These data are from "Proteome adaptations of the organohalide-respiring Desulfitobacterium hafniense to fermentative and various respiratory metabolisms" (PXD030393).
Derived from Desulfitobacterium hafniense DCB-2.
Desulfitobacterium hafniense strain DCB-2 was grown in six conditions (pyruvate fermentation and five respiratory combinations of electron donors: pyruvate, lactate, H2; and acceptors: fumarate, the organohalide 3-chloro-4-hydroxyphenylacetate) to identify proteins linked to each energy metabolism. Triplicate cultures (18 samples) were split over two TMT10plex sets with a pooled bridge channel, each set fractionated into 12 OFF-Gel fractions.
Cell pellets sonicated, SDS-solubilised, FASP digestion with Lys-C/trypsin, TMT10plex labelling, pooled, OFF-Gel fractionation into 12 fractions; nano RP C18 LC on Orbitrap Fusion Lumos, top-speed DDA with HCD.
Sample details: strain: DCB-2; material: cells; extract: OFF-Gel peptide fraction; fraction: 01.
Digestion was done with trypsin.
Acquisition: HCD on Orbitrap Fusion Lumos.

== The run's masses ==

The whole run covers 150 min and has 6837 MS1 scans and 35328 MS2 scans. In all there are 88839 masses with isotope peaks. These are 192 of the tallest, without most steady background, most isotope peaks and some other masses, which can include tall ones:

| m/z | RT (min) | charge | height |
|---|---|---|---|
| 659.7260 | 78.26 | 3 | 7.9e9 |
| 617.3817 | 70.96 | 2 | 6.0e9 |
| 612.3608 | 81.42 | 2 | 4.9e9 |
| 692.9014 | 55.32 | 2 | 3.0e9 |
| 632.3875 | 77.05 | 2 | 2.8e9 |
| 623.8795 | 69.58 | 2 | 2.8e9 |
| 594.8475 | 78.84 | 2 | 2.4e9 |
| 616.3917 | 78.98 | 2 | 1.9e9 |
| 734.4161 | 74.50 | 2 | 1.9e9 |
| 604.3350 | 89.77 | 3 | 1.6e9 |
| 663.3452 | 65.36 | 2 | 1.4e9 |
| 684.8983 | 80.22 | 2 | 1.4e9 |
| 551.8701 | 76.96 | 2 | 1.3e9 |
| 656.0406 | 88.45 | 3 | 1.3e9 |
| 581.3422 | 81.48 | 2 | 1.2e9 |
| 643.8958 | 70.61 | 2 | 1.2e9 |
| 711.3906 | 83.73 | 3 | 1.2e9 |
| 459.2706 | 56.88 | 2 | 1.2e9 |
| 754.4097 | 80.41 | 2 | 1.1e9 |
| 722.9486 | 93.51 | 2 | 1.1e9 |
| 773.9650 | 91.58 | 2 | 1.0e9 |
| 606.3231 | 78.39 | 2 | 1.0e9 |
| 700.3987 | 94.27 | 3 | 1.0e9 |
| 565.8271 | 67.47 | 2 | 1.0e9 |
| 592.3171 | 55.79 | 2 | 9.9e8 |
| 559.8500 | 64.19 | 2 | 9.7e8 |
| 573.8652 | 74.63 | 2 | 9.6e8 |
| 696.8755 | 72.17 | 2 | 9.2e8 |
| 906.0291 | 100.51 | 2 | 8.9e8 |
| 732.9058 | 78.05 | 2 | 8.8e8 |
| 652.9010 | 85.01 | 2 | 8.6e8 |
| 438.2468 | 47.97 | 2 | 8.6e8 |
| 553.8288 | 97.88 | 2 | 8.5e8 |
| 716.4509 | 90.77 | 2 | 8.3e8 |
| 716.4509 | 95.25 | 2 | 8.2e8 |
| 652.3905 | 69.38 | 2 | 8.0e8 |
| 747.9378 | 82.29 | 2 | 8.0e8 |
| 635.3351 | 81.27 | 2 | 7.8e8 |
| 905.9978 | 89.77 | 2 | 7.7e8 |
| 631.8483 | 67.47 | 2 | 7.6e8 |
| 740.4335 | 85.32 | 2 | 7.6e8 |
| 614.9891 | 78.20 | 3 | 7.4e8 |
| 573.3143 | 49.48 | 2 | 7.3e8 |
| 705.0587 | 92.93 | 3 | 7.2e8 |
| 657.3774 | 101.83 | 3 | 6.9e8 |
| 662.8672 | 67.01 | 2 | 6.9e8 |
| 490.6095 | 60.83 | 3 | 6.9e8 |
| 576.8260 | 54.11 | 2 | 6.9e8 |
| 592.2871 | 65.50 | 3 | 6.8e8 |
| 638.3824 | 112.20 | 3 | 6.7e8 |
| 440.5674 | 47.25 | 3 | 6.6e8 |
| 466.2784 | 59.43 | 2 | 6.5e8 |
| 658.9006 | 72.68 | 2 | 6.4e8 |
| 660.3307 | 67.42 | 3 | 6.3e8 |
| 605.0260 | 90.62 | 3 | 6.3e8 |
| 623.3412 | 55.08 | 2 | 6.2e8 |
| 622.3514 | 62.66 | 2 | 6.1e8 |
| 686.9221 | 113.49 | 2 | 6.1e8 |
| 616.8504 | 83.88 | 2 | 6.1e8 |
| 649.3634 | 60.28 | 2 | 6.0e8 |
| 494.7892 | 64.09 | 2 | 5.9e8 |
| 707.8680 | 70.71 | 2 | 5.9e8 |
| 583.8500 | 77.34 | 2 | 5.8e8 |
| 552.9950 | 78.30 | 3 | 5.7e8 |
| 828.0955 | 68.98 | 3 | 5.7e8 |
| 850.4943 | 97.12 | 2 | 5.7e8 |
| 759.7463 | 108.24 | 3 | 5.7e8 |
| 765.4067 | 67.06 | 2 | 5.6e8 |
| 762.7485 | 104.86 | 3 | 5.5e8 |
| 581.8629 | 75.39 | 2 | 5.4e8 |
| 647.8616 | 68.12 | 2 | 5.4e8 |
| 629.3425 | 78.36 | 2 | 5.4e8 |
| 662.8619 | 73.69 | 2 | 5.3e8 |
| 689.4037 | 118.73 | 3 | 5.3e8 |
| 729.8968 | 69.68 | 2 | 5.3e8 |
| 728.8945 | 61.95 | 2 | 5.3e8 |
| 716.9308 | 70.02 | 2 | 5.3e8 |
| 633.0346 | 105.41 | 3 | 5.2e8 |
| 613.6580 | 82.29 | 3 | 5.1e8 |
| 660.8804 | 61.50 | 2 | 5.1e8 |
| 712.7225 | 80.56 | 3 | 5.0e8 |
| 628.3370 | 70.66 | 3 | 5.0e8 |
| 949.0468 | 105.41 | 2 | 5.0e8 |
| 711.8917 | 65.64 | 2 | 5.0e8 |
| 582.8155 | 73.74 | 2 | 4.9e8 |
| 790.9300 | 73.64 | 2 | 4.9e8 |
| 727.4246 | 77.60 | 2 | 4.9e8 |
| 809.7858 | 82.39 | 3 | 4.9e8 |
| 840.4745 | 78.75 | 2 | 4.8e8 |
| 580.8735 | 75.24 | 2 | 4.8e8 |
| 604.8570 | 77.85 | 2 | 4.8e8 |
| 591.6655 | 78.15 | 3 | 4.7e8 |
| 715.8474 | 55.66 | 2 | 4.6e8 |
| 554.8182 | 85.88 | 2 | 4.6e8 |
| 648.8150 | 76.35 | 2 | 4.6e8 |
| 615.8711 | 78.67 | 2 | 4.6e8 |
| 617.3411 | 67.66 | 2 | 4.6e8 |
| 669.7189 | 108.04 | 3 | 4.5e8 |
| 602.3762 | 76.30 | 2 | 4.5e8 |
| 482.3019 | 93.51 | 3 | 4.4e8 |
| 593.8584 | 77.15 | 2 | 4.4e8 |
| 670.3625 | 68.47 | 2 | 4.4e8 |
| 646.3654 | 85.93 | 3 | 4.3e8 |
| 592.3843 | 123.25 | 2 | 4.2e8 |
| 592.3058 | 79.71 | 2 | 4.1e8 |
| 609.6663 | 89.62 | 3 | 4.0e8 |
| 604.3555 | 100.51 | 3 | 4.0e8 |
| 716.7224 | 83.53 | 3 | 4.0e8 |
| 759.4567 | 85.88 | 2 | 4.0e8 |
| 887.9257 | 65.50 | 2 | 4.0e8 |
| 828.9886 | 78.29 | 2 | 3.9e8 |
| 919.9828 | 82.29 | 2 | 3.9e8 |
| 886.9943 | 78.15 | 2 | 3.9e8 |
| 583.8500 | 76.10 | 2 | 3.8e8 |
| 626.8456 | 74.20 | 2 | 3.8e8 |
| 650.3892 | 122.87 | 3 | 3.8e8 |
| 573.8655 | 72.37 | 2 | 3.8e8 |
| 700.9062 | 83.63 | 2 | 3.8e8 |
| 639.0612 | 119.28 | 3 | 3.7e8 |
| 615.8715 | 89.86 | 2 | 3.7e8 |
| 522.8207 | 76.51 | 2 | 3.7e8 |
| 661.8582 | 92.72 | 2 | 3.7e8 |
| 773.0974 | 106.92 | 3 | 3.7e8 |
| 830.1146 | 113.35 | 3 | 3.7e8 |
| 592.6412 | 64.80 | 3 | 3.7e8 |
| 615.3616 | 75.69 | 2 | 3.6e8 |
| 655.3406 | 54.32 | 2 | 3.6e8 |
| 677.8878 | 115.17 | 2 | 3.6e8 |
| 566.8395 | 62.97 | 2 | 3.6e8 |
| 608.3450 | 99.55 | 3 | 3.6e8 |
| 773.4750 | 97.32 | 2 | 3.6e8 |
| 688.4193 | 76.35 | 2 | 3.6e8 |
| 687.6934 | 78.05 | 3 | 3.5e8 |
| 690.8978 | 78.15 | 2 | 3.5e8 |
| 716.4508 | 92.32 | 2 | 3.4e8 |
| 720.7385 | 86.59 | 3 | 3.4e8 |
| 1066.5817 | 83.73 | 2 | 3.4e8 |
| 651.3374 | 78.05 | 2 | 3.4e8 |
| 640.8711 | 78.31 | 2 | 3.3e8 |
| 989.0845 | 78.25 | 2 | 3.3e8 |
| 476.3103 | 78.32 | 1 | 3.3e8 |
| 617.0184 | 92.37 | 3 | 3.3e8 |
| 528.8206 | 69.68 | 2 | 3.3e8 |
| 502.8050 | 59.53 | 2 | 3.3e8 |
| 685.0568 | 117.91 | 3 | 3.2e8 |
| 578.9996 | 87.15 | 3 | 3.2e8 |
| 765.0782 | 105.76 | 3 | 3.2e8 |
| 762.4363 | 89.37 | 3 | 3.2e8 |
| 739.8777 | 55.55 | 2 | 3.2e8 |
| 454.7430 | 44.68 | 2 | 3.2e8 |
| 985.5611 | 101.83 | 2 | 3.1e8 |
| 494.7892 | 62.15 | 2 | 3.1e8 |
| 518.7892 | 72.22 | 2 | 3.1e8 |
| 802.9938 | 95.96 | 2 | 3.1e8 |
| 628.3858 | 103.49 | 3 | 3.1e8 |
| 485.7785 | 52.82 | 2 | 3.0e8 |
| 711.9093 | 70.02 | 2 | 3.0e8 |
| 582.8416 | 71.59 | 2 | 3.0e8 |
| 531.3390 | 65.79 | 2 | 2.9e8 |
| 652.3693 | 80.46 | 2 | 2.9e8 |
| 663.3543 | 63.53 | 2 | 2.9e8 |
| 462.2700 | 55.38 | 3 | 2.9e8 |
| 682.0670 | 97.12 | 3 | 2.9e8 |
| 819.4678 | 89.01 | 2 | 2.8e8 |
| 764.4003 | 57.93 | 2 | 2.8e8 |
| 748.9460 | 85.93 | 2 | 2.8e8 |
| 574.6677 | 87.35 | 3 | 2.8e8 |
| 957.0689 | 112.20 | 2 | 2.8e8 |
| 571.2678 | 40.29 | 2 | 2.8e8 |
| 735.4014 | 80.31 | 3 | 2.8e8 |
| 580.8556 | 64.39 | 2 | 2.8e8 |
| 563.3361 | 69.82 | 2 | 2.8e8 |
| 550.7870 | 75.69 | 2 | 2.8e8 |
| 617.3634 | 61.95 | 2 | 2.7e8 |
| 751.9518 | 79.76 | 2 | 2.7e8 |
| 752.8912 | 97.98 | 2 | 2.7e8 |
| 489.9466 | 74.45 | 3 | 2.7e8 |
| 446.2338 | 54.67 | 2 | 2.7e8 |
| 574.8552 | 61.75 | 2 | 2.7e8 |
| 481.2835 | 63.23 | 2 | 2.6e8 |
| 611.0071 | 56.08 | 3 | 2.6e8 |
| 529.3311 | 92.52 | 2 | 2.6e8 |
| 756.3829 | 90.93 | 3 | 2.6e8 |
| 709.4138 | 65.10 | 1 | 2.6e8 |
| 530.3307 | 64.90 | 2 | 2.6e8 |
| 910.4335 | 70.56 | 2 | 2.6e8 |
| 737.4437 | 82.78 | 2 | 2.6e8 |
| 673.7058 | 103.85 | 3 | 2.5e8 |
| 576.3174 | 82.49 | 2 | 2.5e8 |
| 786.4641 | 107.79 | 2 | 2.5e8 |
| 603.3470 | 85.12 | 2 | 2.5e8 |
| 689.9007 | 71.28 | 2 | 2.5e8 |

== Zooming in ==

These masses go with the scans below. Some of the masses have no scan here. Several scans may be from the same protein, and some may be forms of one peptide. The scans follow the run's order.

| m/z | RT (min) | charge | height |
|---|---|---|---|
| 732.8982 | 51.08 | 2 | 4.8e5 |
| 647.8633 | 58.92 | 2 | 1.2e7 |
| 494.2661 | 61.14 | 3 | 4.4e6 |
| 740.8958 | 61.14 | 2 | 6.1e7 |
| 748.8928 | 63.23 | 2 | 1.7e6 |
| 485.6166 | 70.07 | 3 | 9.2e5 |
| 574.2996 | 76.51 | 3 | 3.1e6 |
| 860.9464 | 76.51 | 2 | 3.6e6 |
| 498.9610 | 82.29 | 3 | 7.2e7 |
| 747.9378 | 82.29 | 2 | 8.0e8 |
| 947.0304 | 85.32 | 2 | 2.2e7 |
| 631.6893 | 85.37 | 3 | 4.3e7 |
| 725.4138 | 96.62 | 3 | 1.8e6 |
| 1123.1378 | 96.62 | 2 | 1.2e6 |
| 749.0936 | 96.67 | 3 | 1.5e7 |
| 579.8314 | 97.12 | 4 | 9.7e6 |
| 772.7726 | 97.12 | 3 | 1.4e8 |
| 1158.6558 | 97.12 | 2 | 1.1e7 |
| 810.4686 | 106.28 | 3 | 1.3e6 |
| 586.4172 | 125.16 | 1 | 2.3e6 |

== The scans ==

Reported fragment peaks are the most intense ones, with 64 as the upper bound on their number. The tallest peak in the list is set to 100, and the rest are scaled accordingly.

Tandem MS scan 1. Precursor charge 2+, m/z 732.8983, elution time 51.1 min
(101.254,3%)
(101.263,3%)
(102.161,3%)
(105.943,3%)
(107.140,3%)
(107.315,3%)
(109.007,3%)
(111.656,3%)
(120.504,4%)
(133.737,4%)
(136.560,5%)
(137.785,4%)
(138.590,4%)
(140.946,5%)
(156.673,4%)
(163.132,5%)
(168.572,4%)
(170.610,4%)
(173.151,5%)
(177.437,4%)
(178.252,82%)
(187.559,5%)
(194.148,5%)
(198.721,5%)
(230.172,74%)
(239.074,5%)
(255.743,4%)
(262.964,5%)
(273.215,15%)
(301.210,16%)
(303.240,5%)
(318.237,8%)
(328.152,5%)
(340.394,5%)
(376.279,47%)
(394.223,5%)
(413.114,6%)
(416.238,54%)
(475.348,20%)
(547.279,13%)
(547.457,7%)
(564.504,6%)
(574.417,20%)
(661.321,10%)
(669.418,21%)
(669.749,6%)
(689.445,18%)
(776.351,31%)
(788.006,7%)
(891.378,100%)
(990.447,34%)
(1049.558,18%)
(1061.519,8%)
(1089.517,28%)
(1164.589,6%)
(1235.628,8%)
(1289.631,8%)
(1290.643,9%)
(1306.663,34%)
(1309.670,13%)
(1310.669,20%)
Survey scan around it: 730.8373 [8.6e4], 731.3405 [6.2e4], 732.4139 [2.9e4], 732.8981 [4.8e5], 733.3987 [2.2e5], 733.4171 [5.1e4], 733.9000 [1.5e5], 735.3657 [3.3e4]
Annotation: 376.28 -> y1, 475.35 -> y2, 574.42 -> y3, 689.45 -> y4, 1049.56 -> y7, 1164.59 -> y8, 301.21 -> b1, 416.24 -> b2, 547.28 -> b3, 661.32 -> b4, 776.35 -> b5, 891.38 -> b6, 990.45 -> b7, 1089.52 -> b8, 394.22 -> y5-NH3++, 273.22 -> a1, 1061.52 -> a8, 230.17 -> intact tag
Leading candidate: [TMT6plex]-ADMNDDVVK[TMT6plex]
Confidence in the match: almost certain, 99%
From: Putative cell wall binding repeat 2-containing protein (Dhaf_4483, B8FWI6)

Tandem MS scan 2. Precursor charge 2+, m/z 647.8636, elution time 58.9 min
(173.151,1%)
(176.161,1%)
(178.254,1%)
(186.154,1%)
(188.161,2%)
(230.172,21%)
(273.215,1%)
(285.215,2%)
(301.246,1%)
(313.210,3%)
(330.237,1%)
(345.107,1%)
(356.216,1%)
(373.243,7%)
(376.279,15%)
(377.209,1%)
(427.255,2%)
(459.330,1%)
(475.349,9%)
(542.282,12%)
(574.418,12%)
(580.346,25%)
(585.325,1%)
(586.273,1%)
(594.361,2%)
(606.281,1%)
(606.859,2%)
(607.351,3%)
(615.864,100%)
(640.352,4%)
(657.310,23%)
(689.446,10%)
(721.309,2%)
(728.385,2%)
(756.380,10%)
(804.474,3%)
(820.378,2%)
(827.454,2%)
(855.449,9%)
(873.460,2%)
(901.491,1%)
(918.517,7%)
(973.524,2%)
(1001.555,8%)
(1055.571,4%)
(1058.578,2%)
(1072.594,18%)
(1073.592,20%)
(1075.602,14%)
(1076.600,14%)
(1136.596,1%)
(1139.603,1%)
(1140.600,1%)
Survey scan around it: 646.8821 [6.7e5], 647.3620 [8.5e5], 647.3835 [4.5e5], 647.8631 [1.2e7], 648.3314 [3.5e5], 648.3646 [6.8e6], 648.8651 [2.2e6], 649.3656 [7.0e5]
Compared with scan 1, the neutral mass is about 170.07 Da lighter. The peaks in common include that scan's y1, y2, y3 and y4. Moved by the same mass: scan 1's b3 to 377.21 (b1 here), b5 to 606.28 (b3 here), b6 to 721.31 (b4 here), b7 to 820.38 (b5 here).
Annotation: 376.28 -> y1, 475.35 -> y2, 574.42 -> y3, 689.45 -> y4, 804.47 -> y5, 918.52 -> y6, 377.21 -> b1, 606.28 -> b3, 721.31 -> b4, 820.38 -> b5, 901.49 -> y6-NH3, 427.26 -> b2-CH4SO, 542.28 -> b3-CH4SO, 657.31 -> b4-CH4SO, 756.38 -> b5-CH4SO, 855.45 -> b6-CH4SO, 615.86 -> prec-CH4SO++, 230.17 -> intact tag
Leading candidate: [TMT6plex]-M[Oxidation]NDDVVK[TMT6plex]
Confidence in the match: almost certain, 99%
From: Putative cell wall binding repeat 2-containing protein (Dhaf_4483, B8FWI6)

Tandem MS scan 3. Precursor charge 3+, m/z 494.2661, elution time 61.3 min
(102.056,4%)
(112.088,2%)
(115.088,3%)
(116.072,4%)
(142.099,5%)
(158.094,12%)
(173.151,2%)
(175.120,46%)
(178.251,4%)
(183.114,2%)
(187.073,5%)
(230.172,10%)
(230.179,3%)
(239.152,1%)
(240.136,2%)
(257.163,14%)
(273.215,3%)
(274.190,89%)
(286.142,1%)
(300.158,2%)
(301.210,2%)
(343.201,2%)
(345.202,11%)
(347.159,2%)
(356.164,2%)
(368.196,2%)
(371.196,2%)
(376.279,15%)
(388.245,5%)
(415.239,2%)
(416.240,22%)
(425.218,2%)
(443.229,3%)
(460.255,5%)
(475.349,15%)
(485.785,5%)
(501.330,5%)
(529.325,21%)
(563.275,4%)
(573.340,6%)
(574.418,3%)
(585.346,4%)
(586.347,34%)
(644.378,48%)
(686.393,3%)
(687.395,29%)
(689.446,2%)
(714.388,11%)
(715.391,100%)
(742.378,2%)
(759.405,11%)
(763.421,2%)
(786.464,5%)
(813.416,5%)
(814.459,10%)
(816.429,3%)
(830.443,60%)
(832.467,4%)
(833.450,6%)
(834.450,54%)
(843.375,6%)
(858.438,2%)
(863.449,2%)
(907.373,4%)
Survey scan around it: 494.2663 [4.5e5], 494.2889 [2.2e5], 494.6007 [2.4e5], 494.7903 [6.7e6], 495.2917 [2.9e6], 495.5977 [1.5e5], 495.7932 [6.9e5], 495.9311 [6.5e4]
Relative to scan 1, this peptide measures about 15.99 Da heavier. The peaks in common include that scan's b1, b2, y1, y2, y3 and y4. Shifted by that mass: scan 1's b3 to 563.28, b6 to 907.37.
Annotation: 376.28 -> y1, 475.35 -> y2, 574.42 -> y3, 689.45 -> y4, 301.21 -> b1, 416.24 -> b2, 563.28 -> b3, 907.37 -> b6, 786.46 -> y5-H2O, 843.38 -> b6-CH4SO, 273.22 -> a1, 388.25 -> a2, 230.17 -> intact tag
Leading candidate: [TMT6plex]-ADM[Oxidation]NDDVVK[TMT6plex]
Confidence in the match: highly likely, 90%
From: Putative cell wall binding repeat 2-containing protein (Dhaf_4483, B8FWI6)

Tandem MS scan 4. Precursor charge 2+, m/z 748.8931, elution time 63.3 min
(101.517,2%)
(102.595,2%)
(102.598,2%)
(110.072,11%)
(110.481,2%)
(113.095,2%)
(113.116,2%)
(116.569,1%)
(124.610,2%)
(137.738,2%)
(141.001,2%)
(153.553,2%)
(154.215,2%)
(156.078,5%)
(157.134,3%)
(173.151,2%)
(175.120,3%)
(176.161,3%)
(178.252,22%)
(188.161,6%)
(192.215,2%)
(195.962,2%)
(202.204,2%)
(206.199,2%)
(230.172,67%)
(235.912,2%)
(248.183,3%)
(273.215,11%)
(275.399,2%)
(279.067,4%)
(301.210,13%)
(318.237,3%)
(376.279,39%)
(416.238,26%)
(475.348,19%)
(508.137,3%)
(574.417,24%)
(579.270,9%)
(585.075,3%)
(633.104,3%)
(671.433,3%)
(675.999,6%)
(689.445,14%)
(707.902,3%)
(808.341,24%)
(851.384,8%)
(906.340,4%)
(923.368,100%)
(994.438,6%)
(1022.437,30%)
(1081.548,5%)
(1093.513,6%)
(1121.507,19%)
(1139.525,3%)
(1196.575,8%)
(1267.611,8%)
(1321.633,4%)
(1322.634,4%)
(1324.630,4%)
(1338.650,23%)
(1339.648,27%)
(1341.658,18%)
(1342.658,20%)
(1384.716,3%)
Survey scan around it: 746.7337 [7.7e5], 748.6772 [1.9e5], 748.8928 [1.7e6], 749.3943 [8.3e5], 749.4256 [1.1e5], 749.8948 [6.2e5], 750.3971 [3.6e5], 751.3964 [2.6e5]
Compared with scan 1, this peptide measures about 31.99 Da heavier. Shared peaks include scan 1's b1, b2, y1, y2, y3 and y4. Shifted by that mass: scan 1's b3 to 579.27, b5 to 808.34, b6 to 923.37, b7 to 1022.44, b8 to 1121.51.
Annotation: 376.28 -> y1, 475.35 -> y2, 574.42 -> y3, 689.45 -> y4, 1081.55 -> y7, 1196.58 -> y8, 301.21 -> b1, 416.24 -> b2, 579.27 -> b3, 808.34 -> b5, 923.37 -> b6, 1022.44 -> b7, 1121.51 -> b8, 671.43 -> y4-H2O, 906.34 -> b6-NH3, 273.22 -> a1, 994.44 -> a7, 1093.51 -> a8, 279.07 -> int. DM[Dioxidation], 508.14 -> int. DM[Dioxidation]ND, 230.17 -> intact tag
Leading candidate: [TMT6plex]-ADM[Dioxidation]NDDVVK[TMT6plex]
Confidence in the match: highly likely, 90%
From: Putative cell wall binding repeat 2-containing protein (Dhaf_4483, B8FWI6)

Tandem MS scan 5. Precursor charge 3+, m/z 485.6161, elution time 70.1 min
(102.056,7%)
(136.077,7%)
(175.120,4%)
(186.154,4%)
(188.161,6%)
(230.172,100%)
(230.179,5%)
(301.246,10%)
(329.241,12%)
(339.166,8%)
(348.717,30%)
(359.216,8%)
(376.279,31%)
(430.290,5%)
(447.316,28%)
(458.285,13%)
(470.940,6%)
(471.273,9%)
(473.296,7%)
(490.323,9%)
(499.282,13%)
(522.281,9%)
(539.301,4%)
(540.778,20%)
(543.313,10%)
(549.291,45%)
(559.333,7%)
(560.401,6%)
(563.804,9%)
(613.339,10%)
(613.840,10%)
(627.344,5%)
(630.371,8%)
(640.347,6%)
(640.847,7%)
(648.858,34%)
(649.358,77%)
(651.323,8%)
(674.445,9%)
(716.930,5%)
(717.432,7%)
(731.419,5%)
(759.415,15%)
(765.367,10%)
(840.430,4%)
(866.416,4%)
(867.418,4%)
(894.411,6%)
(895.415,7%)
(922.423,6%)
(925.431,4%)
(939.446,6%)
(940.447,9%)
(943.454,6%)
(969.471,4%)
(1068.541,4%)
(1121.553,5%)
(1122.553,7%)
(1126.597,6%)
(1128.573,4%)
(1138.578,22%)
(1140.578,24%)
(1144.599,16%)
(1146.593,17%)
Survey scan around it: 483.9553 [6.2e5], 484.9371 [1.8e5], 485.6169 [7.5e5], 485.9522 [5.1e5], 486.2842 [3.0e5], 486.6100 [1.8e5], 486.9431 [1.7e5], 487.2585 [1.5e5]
Annotation: 376.28 -> y1, 490.32 -> y2, 674.45 -> y4, 499.28 -> y7++, 1126.60 -> y8, 563.80 -> y8++, 329.24 -> b1, 458.29 -> b2, 559.33 -> b3, 630.37 -> b4, 473.30 -> y2-NH3, 301.25 -> a1, 430.29 -> a2, 102.06 -> Imm-E, 230.17 -> intact tag
Leading candidate: [TMT6plex]-VETAEAINK[TMT6plex] and a sodium ion in place of a proton (+21.982 Da), position not fixed by the fragments
Confidence in the match: highly likely, 90%
From: Putative cell wall binding repeat 2-containing protein (Dhaf_4483, B8FWI6)

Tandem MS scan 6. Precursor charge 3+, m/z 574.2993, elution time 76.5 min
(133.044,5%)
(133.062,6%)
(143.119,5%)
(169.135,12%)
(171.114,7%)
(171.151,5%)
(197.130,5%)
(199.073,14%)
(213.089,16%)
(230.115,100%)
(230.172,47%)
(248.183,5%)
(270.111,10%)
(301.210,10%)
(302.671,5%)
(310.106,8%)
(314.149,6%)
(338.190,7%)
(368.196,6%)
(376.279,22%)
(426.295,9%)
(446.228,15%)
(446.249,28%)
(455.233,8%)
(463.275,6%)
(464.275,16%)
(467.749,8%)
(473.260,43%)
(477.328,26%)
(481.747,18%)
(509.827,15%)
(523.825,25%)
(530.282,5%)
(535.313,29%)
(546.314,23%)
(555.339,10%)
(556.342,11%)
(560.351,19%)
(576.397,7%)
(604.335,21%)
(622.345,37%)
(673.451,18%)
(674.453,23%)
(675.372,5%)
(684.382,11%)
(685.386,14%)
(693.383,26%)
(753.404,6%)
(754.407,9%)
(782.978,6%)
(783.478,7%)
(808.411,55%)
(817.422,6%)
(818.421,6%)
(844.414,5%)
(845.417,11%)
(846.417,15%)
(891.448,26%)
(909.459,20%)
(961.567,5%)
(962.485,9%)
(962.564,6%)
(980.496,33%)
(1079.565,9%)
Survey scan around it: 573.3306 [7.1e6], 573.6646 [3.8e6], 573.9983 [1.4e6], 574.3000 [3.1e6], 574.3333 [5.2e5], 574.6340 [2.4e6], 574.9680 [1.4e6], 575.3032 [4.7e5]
Annotation: 133.06 -> y1, 230.12 -> y2, 301.21 -> b1, 464.28 -> b2, 535.31 -> b3, 622.35 -> b4, 693.38 -> b5, 808.41 -> b6, 909.46 -> b7, 980.50 -> b8, 1079.57 -> b9, 213.09 -> y2-NH3, 604.34 -> b4-H2O, 675.37 -> b5-H2O, 891.45 -> b7-H2O, 962.49 -> b8-H2O, 143.12 -> int. AV-CO, 171.11 -> int. AV, 314.15 -> int. AAGN, 230.17 -> intact tag
Leading candidate: [TMT6plex]-AYASADTAVVAAGNPN
Confidence in the match: almost certain, 99%
From: Putative cell wall binding repeat 2-containing protein (Dhaf_4483, B8FWI6)

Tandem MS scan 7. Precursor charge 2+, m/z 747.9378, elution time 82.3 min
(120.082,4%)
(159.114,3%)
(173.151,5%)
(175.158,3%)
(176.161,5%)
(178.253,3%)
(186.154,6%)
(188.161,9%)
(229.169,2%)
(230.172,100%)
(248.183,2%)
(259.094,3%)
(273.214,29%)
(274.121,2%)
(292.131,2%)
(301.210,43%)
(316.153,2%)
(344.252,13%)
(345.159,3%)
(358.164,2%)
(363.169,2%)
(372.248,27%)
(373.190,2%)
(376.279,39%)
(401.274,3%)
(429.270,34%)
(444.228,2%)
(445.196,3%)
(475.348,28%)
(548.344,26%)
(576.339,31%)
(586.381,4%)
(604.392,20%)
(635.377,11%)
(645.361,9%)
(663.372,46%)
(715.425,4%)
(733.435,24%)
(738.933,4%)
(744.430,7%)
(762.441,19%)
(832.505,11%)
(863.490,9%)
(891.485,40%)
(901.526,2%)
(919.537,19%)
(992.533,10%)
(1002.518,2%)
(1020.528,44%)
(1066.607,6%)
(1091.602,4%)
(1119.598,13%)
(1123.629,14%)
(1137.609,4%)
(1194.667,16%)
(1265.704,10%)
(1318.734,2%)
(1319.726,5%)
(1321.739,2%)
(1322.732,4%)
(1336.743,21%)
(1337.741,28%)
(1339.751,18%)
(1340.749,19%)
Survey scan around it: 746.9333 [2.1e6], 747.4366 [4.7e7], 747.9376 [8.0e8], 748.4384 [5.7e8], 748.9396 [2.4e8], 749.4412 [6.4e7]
Annotation: 376.28 -> y1, 475.35 -> y2, 604.39 -> y3, 733.44 -> y4, 832.51 -> y5, 919.54 -> y6, 1066.61 -> y7, 1123.63 -> y8, 1194.67 -> y9, 301.21 -> b1, 372.25 -> b2, 429.27 -> b3, 576.34 -> b4, 663.37 -> b5, 762.44 -> b6, 891.49 -> b7, 1020.53 -> b8, 1119.60 -> b9, 586.38 -> y3-H2O, 715.43 -> y4-H2O, 901.53 -> y6-H2O, 645.36 -> b5-H2O, 744.43 -> b6-H2O, 1002.52 -> b8-H2O, 273.21 -> a1, 344.25 -> a2, 401.27 -> a3, 548.34 -> a4, 635.38 -> a5, 863.49 -> a7, 992.53 -> a8, 1091.60 -> a9, 738.93 -> prec-H2O++, 259.09 -> int. EE, 274.12 -> int. GFS-H2O, 292.13 -> int. GFS, 316.15 -> int. SVE, 358.16 -> int. VEE, 363.17 -> int. AGFS, 445.20 -> int. SVEE, 120.08 -> Imm-F, 230.17 -> intact tag
Leading candidate: [TMT6plex]-AAGFSVEEVK[TMT6plex]
Confidence in the match: almost certain, 99%
From: Putative cell wall binding repeat 2-containing protein (Dhaf_4483, B8FWI6)

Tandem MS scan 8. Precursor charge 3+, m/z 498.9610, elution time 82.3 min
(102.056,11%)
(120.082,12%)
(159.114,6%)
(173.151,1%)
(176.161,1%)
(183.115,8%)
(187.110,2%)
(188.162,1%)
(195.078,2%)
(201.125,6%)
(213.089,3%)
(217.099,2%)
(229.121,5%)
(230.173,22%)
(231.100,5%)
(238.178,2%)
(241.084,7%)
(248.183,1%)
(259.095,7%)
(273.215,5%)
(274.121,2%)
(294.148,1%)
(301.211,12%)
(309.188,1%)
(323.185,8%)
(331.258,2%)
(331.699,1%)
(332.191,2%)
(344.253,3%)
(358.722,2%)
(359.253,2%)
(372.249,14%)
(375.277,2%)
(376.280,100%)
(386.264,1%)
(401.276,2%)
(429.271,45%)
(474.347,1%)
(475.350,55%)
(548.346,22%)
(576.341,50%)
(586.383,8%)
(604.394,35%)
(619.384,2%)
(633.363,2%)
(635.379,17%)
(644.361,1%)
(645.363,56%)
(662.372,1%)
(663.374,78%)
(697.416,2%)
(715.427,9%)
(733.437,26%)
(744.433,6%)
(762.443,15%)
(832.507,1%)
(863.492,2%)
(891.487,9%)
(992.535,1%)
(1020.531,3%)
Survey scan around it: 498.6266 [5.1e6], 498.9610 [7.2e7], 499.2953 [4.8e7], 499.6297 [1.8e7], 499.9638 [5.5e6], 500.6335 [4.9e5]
The same neutral mass as scan 7, in a different charge state and at about the same time. The peaks in common include scan 7's b6, b7, b8, y1, y2, y3, y4 and y5.
Annotation: 376.28 -> y1, 475.35 -> y2, 238.18 -> y2++, 604.39 -> y3, 733.44 -> y4, 832.51 -> y5, 301.21 -> b1, 372.25 -> b2, 429.27 -> b3, 576.34 -> b4, 663.37 -> b5, 762.44 -> b6, 891.49 -> b7, 1020.53 -> b8, 359.25 -> y1-NH3, 586.38 -> y3-H2O, 715.43 -> y4-H2O, 645.36 -> b5-H2O, 744.43 -> b6-H2O, 273.22 -> a1, 344.25 -> a2, 401.28 -> a3, 548.35 -> a4, 635.38 -> a5, 863.49 -> a7, 992.54 -> a8, 159.11 -> int. SV-CO, 187.11 -> int. SV, 201.13 -> int. VE-CO, 229.12 -> int. VE, 231.10 -> int. EE-CO, 241.08 -> int. EE-H2O, 259.10 -> int. EE, 102.06 -> Imm-E, 120.08 -> Imm-F, 230.17 -> intact tag
Leading candidate: [TMT6plex]-AAGFSVEEVK[TMT6plex]
Confidence in the match: almost certain, 99%
From: Putative cell wall binding repeat 2-containing protein (Dhaf_4483, B8FWI6)

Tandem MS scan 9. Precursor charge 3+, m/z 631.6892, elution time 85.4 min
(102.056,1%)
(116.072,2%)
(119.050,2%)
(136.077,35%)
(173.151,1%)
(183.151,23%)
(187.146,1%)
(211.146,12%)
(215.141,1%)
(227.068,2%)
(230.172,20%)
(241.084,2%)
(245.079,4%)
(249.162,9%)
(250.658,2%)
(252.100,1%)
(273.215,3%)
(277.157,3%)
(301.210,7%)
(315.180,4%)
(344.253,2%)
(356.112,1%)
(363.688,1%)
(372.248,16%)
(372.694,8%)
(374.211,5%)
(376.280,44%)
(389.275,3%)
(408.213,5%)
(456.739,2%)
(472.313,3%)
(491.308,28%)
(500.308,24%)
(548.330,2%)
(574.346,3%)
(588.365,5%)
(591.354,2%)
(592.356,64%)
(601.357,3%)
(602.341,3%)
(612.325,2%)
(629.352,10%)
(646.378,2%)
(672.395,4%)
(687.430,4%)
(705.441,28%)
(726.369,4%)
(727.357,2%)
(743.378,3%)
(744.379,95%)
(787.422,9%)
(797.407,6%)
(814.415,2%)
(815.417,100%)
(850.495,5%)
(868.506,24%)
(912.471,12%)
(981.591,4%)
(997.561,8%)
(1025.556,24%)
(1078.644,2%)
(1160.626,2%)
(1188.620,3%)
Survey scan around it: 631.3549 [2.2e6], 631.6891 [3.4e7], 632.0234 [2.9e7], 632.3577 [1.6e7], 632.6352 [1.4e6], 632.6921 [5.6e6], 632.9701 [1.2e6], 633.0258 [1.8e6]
Annotation: 376.28 -> y1, 491.31 -> y2, 592.36 -> y3, 705.44 -> y4, 868.51 -> y5, 981.59 -> y6, 1078.64 -> y7, 301.21 -> b1, 372.25 -> b2, 500.31 -> b3, 629.35 -> b4, 744.38 -> b5, 815.42 -> b6, 912.47 -> b7, 1025.56 -> b8, 1188.62 -> b9, 574.35 -> y3-H2O, 687.43 -> y4-H2O, 850.50 -> y5-H2O, 612.33 -> b4-NH3, 726.37 -> b5-H2O, 727.36 -> b5-NH3, 797.41 -> b6-H2O, 273.22 -> a1, 344.25 -> a2, 472.31 -> a3, 601.36 -> a4, 787.42 -> a6, 997.56 -> a8, 1160.63 -> a9, 183.15 -> int. PI-CO, 187.15 -> int. LT-CO, 211.15 -> int. PI, 215.14 -> int. LT, 227.07 -> int. ED-H2O, 245.08 -> int. ED, 249.16 -> int. IY-CO, 277.16 -> int. IY, 374.21 -> int. PIY, 102.06 -> Imm-E, 136.08 -> Imm-Y, 230.17 -> intact tag
Leading candidate: [TMT6plex]-AAQEDAPIYLTDK[TMT6plex]
Confidence in the match: almost certain, 99%
From: Putative cell wall binding repeat 2-containing protein (Dhaf_4483, B8FWI6)

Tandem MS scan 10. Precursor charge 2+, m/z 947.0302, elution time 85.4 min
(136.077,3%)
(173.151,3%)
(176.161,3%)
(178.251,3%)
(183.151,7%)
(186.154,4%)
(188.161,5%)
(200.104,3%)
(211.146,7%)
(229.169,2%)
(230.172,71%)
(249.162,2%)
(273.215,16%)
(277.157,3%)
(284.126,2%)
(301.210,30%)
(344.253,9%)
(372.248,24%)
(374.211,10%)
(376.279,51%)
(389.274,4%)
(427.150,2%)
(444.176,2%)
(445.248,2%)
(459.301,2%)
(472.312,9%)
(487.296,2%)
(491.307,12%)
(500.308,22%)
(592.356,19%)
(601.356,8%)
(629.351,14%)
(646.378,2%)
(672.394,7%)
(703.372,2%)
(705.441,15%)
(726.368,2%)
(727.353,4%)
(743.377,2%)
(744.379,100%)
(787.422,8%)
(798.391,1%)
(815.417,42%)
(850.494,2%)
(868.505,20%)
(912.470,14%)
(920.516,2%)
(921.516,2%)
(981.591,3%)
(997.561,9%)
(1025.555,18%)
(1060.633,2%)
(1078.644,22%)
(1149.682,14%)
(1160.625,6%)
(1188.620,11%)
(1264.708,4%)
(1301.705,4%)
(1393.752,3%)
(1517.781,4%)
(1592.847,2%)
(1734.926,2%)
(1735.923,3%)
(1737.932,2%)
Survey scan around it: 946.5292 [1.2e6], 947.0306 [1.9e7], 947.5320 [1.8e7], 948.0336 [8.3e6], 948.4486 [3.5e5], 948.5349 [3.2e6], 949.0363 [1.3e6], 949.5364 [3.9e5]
Same neutral mass as scan 9, at another charge and at about the same time. Recurring here: that scan's b9, y1, y2, y3, y4, y5, y6 and y7.
Annotation: 376.28 -> y1, 491.31 -> y2, 592.36 -> y3, 705.44 -> y4, 868.51 -> y5, 981.59 -> y6, 1078.64 -> y7, 1149.68 -> y8, 1264.71 -> y9, 1393.75 -> y10, 1592.85 -> y12, 301.21 -> b1, 372.25 -> b2, 500.31 -> b3, 629.35 -> b4, 744.38 -> b5, 815.42 -> b6, 912.47 -> b7, 1025.56 -> b8, 1188.62 -> b9, 1301.71 -> b10, 1517.78 -> b12, 850.49 -> y5-H2O, 1060.63 -> y7-H2O, 726.37 -> b5-H2O, 727.35 -> b5-NH3, 798.39 -> b6-NH3, 273.22 -> a1, 344.25 -> a2, 472.31 -> a3, 601.36 -> a4, 787.42 -> a6, 997.56 -> a8, 1160.63 -> a9, 183.15 -> int. PI-CO, 200.10 -> int. AQ, 211.15 -> int. PI, 249.16 -> int. IY-CO, 277.16 -> int. IY, 284.13 -> int. DAP, 374.21 -> int. PIY, 444.18 -> int. AQED, 445.25 -> int. APIY, 487.30 -> int. PIYL, 703.37 -> int. PIYLTD, 136.08 -> Imm-Y, 230.17 -> intact tag
Leading candidate: [TMT6plex]-AAQEDAPIYLTDK[TMT6plex]
Confidence in the match: almost certain, 99%
From: Putative cell wall binding repeat 2-containing protein (Dhaf_4483, B8FWI6)

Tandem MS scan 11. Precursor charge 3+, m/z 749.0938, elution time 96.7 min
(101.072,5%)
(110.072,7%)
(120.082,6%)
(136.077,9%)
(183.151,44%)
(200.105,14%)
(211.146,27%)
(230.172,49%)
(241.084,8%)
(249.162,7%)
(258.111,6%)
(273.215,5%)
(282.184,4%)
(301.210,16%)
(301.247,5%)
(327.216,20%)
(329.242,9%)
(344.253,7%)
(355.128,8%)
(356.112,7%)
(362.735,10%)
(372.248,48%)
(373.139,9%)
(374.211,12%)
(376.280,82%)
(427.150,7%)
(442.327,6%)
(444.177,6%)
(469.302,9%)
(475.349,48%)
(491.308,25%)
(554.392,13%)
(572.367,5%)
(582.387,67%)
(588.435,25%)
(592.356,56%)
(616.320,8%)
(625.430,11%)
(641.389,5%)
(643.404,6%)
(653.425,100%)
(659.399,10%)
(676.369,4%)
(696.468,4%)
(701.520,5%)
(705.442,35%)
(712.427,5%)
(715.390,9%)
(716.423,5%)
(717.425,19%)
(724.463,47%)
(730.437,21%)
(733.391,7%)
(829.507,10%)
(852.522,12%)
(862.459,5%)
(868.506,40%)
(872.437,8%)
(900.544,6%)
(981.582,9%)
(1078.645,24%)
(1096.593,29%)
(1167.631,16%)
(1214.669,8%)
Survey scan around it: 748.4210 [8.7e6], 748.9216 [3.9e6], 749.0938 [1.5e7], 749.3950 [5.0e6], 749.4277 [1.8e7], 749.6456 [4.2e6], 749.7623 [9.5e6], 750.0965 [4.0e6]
Against scan 10, this peptide measures about 352.21 Da heavier. Recurring here: scan 10's b2, y1, y2, y3, y4, y5, y6 and y7. Moved by the same mass: that scan's b3 to 852.52 (b7 here), b5 to 1096.59 (b9 here), b6 to 1167.63 (b10 here).
Annotation: 376.28 -> y1, 491.31 -> y2, 592.36 -> y3, 705.44 -> y4, 868.51 -> y5, 981.58 -> y6, 1078.65 -> y7, 301.21 -> b1, 372.25 -> b2, 469.30 -> b3, 582.39 -> b4, 653.43 -> b5, 724.46 -> b6, 852.52 -> b7, 1096.59 -> b9, 1167.63 -> b10, 273.22 -> a1, 344.25 -> a2, 554.39 -> a4, 625.43 -> a5, 696.47 -> a6, 183.15 -> int. PL-CO, 200.11 -> int. AQ, 211.15 -> int. PL, 258.11 -> int. QE, 282.18 -> int. APL, 355.13 -> int. QED-H2O, 373.14 -> int. QED, 374.21 -> int. PIY, 444.18 -> int. AQED, 101.07 -> Imm-Q, 136.08 -> Imm-Y, 230.17 -> intact tag
Leading candidate: [TMT6plex]-AAPLAAQEDAPIYLTDK[TMT6plex]
Confidence in the match: almost certain, 99%
From: Putative cell wall binding repeat 2-containing protein (Dhaf_4483, B8FWI6)

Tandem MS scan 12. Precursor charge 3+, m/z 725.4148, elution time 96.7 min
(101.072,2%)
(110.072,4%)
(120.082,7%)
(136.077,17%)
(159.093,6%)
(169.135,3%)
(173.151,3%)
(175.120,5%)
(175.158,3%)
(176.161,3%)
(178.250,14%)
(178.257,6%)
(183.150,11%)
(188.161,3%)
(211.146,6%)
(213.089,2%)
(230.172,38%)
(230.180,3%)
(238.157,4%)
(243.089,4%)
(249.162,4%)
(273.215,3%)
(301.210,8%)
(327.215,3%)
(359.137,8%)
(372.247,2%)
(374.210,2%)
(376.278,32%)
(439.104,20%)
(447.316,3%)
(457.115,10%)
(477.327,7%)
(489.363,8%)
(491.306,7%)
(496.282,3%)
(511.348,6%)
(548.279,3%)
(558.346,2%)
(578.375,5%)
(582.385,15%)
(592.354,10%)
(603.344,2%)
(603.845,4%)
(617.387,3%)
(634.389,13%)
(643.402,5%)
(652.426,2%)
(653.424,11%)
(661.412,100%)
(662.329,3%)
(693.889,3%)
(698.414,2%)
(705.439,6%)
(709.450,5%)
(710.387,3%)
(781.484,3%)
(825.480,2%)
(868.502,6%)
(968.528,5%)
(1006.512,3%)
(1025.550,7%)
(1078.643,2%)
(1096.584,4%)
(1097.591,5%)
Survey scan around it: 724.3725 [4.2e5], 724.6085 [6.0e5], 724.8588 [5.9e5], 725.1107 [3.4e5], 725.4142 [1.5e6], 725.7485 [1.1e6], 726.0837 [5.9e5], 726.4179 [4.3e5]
Relative to scan 11, the neutral mass is about 71.04 Da lighter. Shared peaks include scan 11's b1, y1, y2, y3, y4, y5 and y7. Shifted by that mass: that scan's b4 to 511.35 (b3 here), b5 to 582.39 (b4 here), b6 to 653.42 (b5 here), b7 to 781.48 (b6 here), b9 to 1025.55 (b8 here).
Annotation: 376.28 -> y1, 491.31 -> y2, 592.35 -> y3, 705.44 -> y4, 868.50 -> y5, 1078.64 -> y7, 301.21 -> b1, 511.35 -> b3, 582.39 -> b4, 653.42 -> b5, 781.48 -> b6, 1025.55 -> b8, 1096.58 -> b9, 273.22 -> a1, 374.21 -> int. PIY, 101.07 -> Imm-Q, 136.08 -> Imm-Y, 230.17 -> intact tag
Leading candidate: [TMT6plex]-APLAAQEDAPIYLTDK[TMT6plex]
Confidence in the match: almost certain, 99%
From: Putative cell wall binding repeat 2-containing protein (Dhaf_4483, B8FWI6)

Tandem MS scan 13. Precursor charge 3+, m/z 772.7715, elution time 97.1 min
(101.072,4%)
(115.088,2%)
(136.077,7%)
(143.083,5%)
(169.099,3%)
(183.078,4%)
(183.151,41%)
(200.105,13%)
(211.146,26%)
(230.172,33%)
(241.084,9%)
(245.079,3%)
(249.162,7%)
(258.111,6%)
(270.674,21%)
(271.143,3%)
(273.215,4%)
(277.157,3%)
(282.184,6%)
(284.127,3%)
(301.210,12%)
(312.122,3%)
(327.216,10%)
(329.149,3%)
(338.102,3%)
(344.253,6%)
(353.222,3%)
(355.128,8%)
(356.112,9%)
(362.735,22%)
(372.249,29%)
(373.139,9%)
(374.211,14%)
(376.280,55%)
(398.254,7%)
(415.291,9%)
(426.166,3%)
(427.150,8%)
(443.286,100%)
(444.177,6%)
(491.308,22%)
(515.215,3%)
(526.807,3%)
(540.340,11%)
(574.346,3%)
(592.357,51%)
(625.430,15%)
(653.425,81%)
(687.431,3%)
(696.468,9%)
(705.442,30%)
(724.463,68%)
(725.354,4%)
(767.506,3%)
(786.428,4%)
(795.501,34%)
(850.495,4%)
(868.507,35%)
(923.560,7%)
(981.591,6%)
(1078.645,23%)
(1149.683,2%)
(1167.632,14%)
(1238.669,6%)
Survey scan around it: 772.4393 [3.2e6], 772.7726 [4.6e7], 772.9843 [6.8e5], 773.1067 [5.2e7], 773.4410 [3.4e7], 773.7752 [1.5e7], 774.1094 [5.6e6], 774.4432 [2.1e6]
Relative to scan 11, the neutral mass is about 71.03 Da heavier. Recurring here: scan 11's b2, y1, y2, y3, y4, y5, y6 and y7. Moved by the same mass: that scan's b3 to 540.34 (b4 here), b4 to 653.43 (b5 here), b5 to 724.46 (b6 here), b6 to 795.50 (b7 here), b7 to 923.56 (b8 here).
Annotation: 376.28 -> y1, 491.31 -> y2, 592.36 -> y3, 705.44 -> y4, 353.22 -> y4++, 868.51 -> y5, 981.59 -> y6, 1078.65 -> y7, 1149.68 -> y8, 301.21 -> b1, 372.25 -> b2, 443.29 -> b3, 540.34 -> b4, 653.43 -> b5, 724.46 -> b6, 795.50 -> b7, 923.56 -> b8, 1167.63 -> b10, 1238.67 -> b11, 574.35 -> y3-H2O, 687.43 -> y4-H2O, 850.50 -> y5-H2O, 273.22 -> a1, 344.25 -> a2, 415.29 -> a3, 625.43 -> a5, 696.47 -> a6, 767.51 -> a7, 115.09 -> int. AA-CO, 143.08 -> int. AA, 169.10 -> int. AP, 183.15 -> int. PL-CO, 200.11 -> int. AQ, 211.15 -> int. PL, 245.08 -> int. ED, 249.16 -> int. IY-CO, 258.11 -> int. QE, 271.14 -> int. AAQ, 277.16 -> int. IY, 282.18 -> int. APL, 284.13 -> int. DAP, 329.15 -> int. AQE, 355.13 -> int. QED-H2O, 373.14 -> int. QED, 374.21 -> int. PIY, 444.18 -> int. AQED, 101.07 -> Imm-Q, 136.08 -> Imm-Y, 230.17 -> intact tag
Leading candidate: [TMT6plex]-AAAPLAAQEDAPIYLTDK[TMT6plex]
Confidence in the match: almost certain, 99%
From: Putative cell wall binding repeat 2-containing protein (Dhaf_4483, B8FWI6)

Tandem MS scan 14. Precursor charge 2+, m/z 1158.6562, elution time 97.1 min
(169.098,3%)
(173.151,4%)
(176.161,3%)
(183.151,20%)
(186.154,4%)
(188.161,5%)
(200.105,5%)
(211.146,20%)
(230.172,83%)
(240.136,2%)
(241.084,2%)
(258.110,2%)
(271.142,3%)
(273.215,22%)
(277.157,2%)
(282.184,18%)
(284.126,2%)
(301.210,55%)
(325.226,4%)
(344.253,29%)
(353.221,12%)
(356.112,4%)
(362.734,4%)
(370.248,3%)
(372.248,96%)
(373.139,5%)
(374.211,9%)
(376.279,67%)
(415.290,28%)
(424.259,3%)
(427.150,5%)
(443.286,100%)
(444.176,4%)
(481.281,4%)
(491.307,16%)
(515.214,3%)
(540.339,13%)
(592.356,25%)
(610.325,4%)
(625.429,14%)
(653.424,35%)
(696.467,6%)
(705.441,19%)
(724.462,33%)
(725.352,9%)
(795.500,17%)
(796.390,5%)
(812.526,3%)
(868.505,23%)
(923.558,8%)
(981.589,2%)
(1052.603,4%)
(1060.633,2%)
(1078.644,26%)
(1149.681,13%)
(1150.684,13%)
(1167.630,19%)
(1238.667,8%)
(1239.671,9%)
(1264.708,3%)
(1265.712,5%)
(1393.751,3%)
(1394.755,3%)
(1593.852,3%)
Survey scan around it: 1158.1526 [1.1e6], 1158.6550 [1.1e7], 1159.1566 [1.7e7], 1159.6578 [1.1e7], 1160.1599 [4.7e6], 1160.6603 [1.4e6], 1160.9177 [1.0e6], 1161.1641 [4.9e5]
Same neutral mass as scan 13, in a different charge state and at about the same time. The peaks in common include scan 13's y1, y2, y3, y4, y5, y6, y7 and y8.
Annotation: 376.28 -> y1, 491.31 -> y2, 592.36 -> y3, 705.44 -> y4, 868.51 -> y5, 981.59 -> y6, 1078.64 -> y7, 1149.68 -> y8, 1264.71 -> y9, 1393.75 -> y10, 301.21 -> b1, 372.25 -> b2, 443.29 -> b3, 540.34 -> b4, 653.42 -> b5, 724.46 -> b6, 795.50 -> b7, 923.56 -> b8, 1052.60 -> b9, 1167.63 -> b10, 1238.67 -> b11, 1060.63 -> y7-H2O, 1593.85 -> b14-H2O, 273.22 -> a1, 344.25 -> a2, 415.29 -> a3, 625.43 -> a5, 696.47 -> a6, 169.10 -> int. AP, 183.15 -> int. PL-CO, 200.11 -> int. AQ, 211.15 -> int. PL, 240.14 -> int. AAP, 258.11 -> int. QE, 271.14 -> int. AAQ, 277.16 -> int. IY, 282.18 -> int. APL, 284.13 -> int. DAP, 353.22 -> int. AAPL, 373.14 -> int. QED, 374.21 -> int. PIY, 444.18 -> int. AQED, 481.28 -> int. PLAAQ, 610.33 -> int. PLAAQE, 230.17 -> intact tag, 1150.68 -> y8 isotope, 1239.67 -> b11 isotope, 1265.71 -> y9 isotope, 1394.76 -> y10 isotope
Leading candidate: [TMT6plex]-AAAPLAAQEDAPIYLTDK[TMT6plex]
Confidence in the match: almost certain, 99%
From: Putative cell wall binding repeat 2-containing protein (Dhaf_4483, B8FWI6)

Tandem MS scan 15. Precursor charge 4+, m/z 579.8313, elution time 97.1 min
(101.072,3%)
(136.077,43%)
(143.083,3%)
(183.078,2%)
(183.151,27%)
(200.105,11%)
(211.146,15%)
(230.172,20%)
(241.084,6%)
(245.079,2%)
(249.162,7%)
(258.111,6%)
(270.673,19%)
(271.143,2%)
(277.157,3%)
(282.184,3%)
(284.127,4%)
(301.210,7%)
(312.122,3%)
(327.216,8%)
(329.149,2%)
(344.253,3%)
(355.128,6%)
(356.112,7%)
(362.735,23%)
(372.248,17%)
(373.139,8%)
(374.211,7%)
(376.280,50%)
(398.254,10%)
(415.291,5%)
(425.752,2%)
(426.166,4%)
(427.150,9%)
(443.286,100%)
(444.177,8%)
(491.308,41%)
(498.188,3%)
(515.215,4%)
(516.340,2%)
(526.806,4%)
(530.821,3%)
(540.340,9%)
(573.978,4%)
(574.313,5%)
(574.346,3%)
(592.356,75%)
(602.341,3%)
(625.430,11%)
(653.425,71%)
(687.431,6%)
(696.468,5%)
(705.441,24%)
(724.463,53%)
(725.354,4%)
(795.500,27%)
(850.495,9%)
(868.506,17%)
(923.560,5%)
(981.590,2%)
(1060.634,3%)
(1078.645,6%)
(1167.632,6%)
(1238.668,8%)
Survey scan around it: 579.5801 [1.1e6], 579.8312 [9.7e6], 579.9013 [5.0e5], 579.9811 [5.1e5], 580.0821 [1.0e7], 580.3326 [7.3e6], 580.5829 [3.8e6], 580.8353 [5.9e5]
Same neutral mass as scan 14, in a different charge state and at about the same time. The peaks in common include that scan's b11, y1, y2, y3, y4, y5, y6 and y7.
Annotation: 376.28 -> y1, 491.31 -> y2, 592.36 -> y3, 705.44 -> y4, 868.51 -> y5, 981.59 -> y6, 1078.65 -> y7, 301.21 -> b1, 372.25 -> b2, 443.29 -> b3, 540.34 -> b4, 653.43 -> b5, 724.46 -> b6, 795.50 -> b7, 923.56 -> b8, 1167.63 -> b10, 1238.67 -> b11, 574.35 -> y3-H2O, 687.43 -> y4-H2O, 850.50 -> y5-H2O, 425.75 -> y5-H2O++, 1060.63 -> y7-H2O, 530.82 -> y7-H2O++, 344.25 -> a2, 415.29 -> a3, 625.43 -> a5, 696.47 -> a6, 143.08 -> int. AA, 183.15 -> int. PL-CO, 200.11 -> int. AQ, 211.15 -> int. PL, 245.08 -> int. ED, 249.16 -> int. IY-CO, 258.11 -> int. QE, 271.14 -> int. AAQ, 277.16 -> int. IY, 282.18 -> int. APL, 284.13 -> int. DAP, 329.15 -> int. AQE, 355.13 -> int. QED-H2O, 373.14 -> int. QED, 374.21 -> int. PIY, 444.18 -> int. AQED, 101.07 -> Imm-Q, 136.08 -> Imm-Y, 230.17 -> intact tag
Leading candidate: [TMT6plex]-AAAPLAAQEDAPIYLTDK[TMT6plex]
Confidence in the match: almost certain, 99%
From: Putative cell wall binding repeat 2-containing protein (Dhaf_4483, B8FWI6)

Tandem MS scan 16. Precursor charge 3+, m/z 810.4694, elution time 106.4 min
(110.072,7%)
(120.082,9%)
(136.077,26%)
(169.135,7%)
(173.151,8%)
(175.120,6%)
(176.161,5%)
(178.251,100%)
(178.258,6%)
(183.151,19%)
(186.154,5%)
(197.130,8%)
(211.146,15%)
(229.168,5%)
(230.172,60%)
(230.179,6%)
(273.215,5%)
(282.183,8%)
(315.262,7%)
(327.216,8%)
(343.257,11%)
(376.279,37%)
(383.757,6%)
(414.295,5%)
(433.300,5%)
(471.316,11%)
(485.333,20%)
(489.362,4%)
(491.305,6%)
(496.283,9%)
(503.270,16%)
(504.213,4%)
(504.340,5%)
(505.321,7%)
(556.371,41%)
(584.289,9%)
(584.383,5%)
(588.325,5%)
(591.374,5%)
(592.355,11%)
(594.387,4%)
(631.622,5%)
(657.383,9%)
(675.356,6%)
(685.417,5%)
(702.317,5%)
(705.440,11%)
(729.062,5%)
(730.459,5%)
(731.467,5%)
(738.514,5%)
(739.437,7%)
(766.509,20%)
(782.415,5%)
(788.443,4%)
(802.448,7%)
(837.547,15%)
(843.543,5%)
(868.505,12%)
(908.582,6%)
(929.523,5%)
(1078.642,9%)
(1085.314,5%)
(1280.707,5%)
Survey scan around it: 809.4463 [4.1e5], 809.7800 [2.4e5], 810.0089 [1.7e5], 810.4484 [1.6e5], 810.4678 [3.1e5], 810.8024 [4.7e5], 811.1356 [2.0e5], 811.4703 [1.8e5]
Against scan 14, this peptide measures about 113.09 Da heavier. Shared peaks include that scan's y1, y2, y3, y4, y5 and y7. Moved by the same mass: that scan's b1 to 414.30 (b2 here), b2 to 485.33 (b3 here), b3 to 556.37 (b4 here), b5 to 766.51 (b6 here), b6 to 837.55 (b7 here).
Annotation: 376.28 -> y1, 491.31 -> y2, 592.36 -> y3, 705.44 -> y4, 868.51 -> y5, 1078.64 -> y7, 343.26 -> b1, 414.30 -> b2, 485.33 -> b3, 556.37 -> b4, 766.51 -> b6, 837.55 -> b7, 908.58 -> b8, 1280.71 -> b11, 315.26 -> a1, 738.51 -> a6, 282.18 -> int. APL, 136.08 -> Imm-Y, 230.17 -> intact tag
Leading candidate: [TMT6plex]-LAAAPLAAQEDAPIYLTDK[TMT6plex]
Confidence in the match: almost certain, 99%
From: Putative cell wall binding repeat 2-containing protein (Dhaf_4483, B8FWI6)

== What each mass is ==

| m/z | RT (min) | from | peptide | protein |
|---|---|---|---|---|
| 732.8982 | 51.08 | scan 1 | [TMT6plex]-ADMNDDVVK[TMT6plex] | Putative cell wall binding repeat 2-containing protein (B8FWI6) |
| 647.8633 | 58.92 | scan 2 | [TMT6plex]-M[Oxidation]NDDVVK[TMT6plex] | Putative cell wall binding repeat 2-containing protein (B8FWI6) |
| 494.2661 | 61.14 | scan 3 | [TMT6plex]-ADM[Oxidation]NDDVVK[TMT6plex] | Putative cell wall binding repeat 2-containing protein (B8FWI6) |
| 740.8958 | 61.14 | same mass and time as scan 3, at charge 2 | [TMT6plex]-ADM[Oxidation]NDDVVK[TMT6plex] | Putative cell wall binding repeat 2-containing protein (B8FWI6) |
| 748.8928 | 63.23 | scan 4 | [TMT6plex]-ADM[Dioxidation]NDDVVK[TMT6plex] | Putative cell wall binding repeat 2-containing protein (B8FWI6) |
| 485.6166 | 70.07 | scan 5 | [TMT6plex]-VETAEAINK[TMT6plex] with a sodium ion in place of a proton (+21.982 Da) (unlocalised) | Putative cell wall binding repeat 2-containing protein (B8FWI6) |
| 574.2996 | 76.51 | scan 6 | [TMT6plex]-AYASADTAVVAAGNPN | Putative cell wall binding repeat 2-containing protein (B8FWI6) |
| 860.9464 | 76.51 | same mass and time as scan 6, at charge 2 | [TMT6plex]-AYASADTAVVAAGNPN | Putative cell wall binding repeat 2-containing protein (B8FWI6) |
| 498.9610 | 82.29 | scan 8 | [TMT6plex]-AAGFSVEEVK[TMT6plex] | Putative cell wall binding repeat 2-containing protein (B8FWI6) |
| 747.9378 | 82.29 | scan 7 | [TMT6plex]-AAGFSVEEVK[TMT6plex] | Putative cell wall binding repeat 2-containing protein (B8FWI6) |
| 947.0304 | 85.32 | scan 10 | [TMT6plex]-AAQEDAPIYLTDK[TMT6plex] | Putative cell wall binding repeat 2-containing protein (B8FWI6) |
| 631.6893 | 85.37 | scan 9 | [TMT6plex]-AAQEDAPIYLTDK[TMT6plex] | Putative cell wall binding repeat 2-containing protein (B8FWI6) |
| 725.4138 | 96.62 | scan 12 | [TMT6plex]-APLAAQEDAPIYLTDK[TMT6plex] | Putative cell wall binding repeat 2-containing protein (B8FWI6) |
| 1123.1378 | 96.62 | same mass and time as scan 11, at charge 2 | [TMT6plex]-AAPLAAQEDAPIYLTDK[TMT6plex] | Putative cell wall binding repeat 2-containing protein (B8FWI6) |
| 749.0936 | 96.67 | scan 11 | [TMT6plex]-AAPLAAQEDAPIYLTDK[TMT6plex] | Putative cell wall binding repeat 2-containing protein (B8FWI6) |
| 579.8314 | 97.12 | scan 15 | [TMT6plex]-AAAPLAAQEDAPIYLTDK[TMT6plex] | Putative cell wall binding repeat 2-containing protein (B8FWI6) |
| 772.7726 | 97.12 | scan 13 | [TMT6plex]-AAAPLAAQEDAPIYLTDK[TMT6plex] | Putative cell wall binding repeat 2-containing protein (B8FWI6) |
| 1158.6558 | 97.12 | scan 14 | [TMT6plex]-AAAPLAAQEDAPIYLTDK[TMT6plex] | Putative cell wall binding repeat 2-containing protein (B8FWI6) |
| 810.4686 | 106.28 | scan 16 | [TMT6plex]-LAAAPLAAQEDAPIYLTDK[TMT6plex] | Putative cell wall binding repeat 2-containing protein (B8FWI6) |
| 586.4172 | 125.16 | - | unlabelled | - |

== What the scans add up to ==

- Scans 1, 2, 3, 4, 5, 6, 7, 8, 9, 10, 11, 12, 13, 14, 15 and 16: 10 peptides of Putative cell wall binding repeat 2-containing protein (Dhaf_4483, B8FWI6). These scans cover residues 50-65, 71-98, 125-134 and 139-147 of its 1135 residues.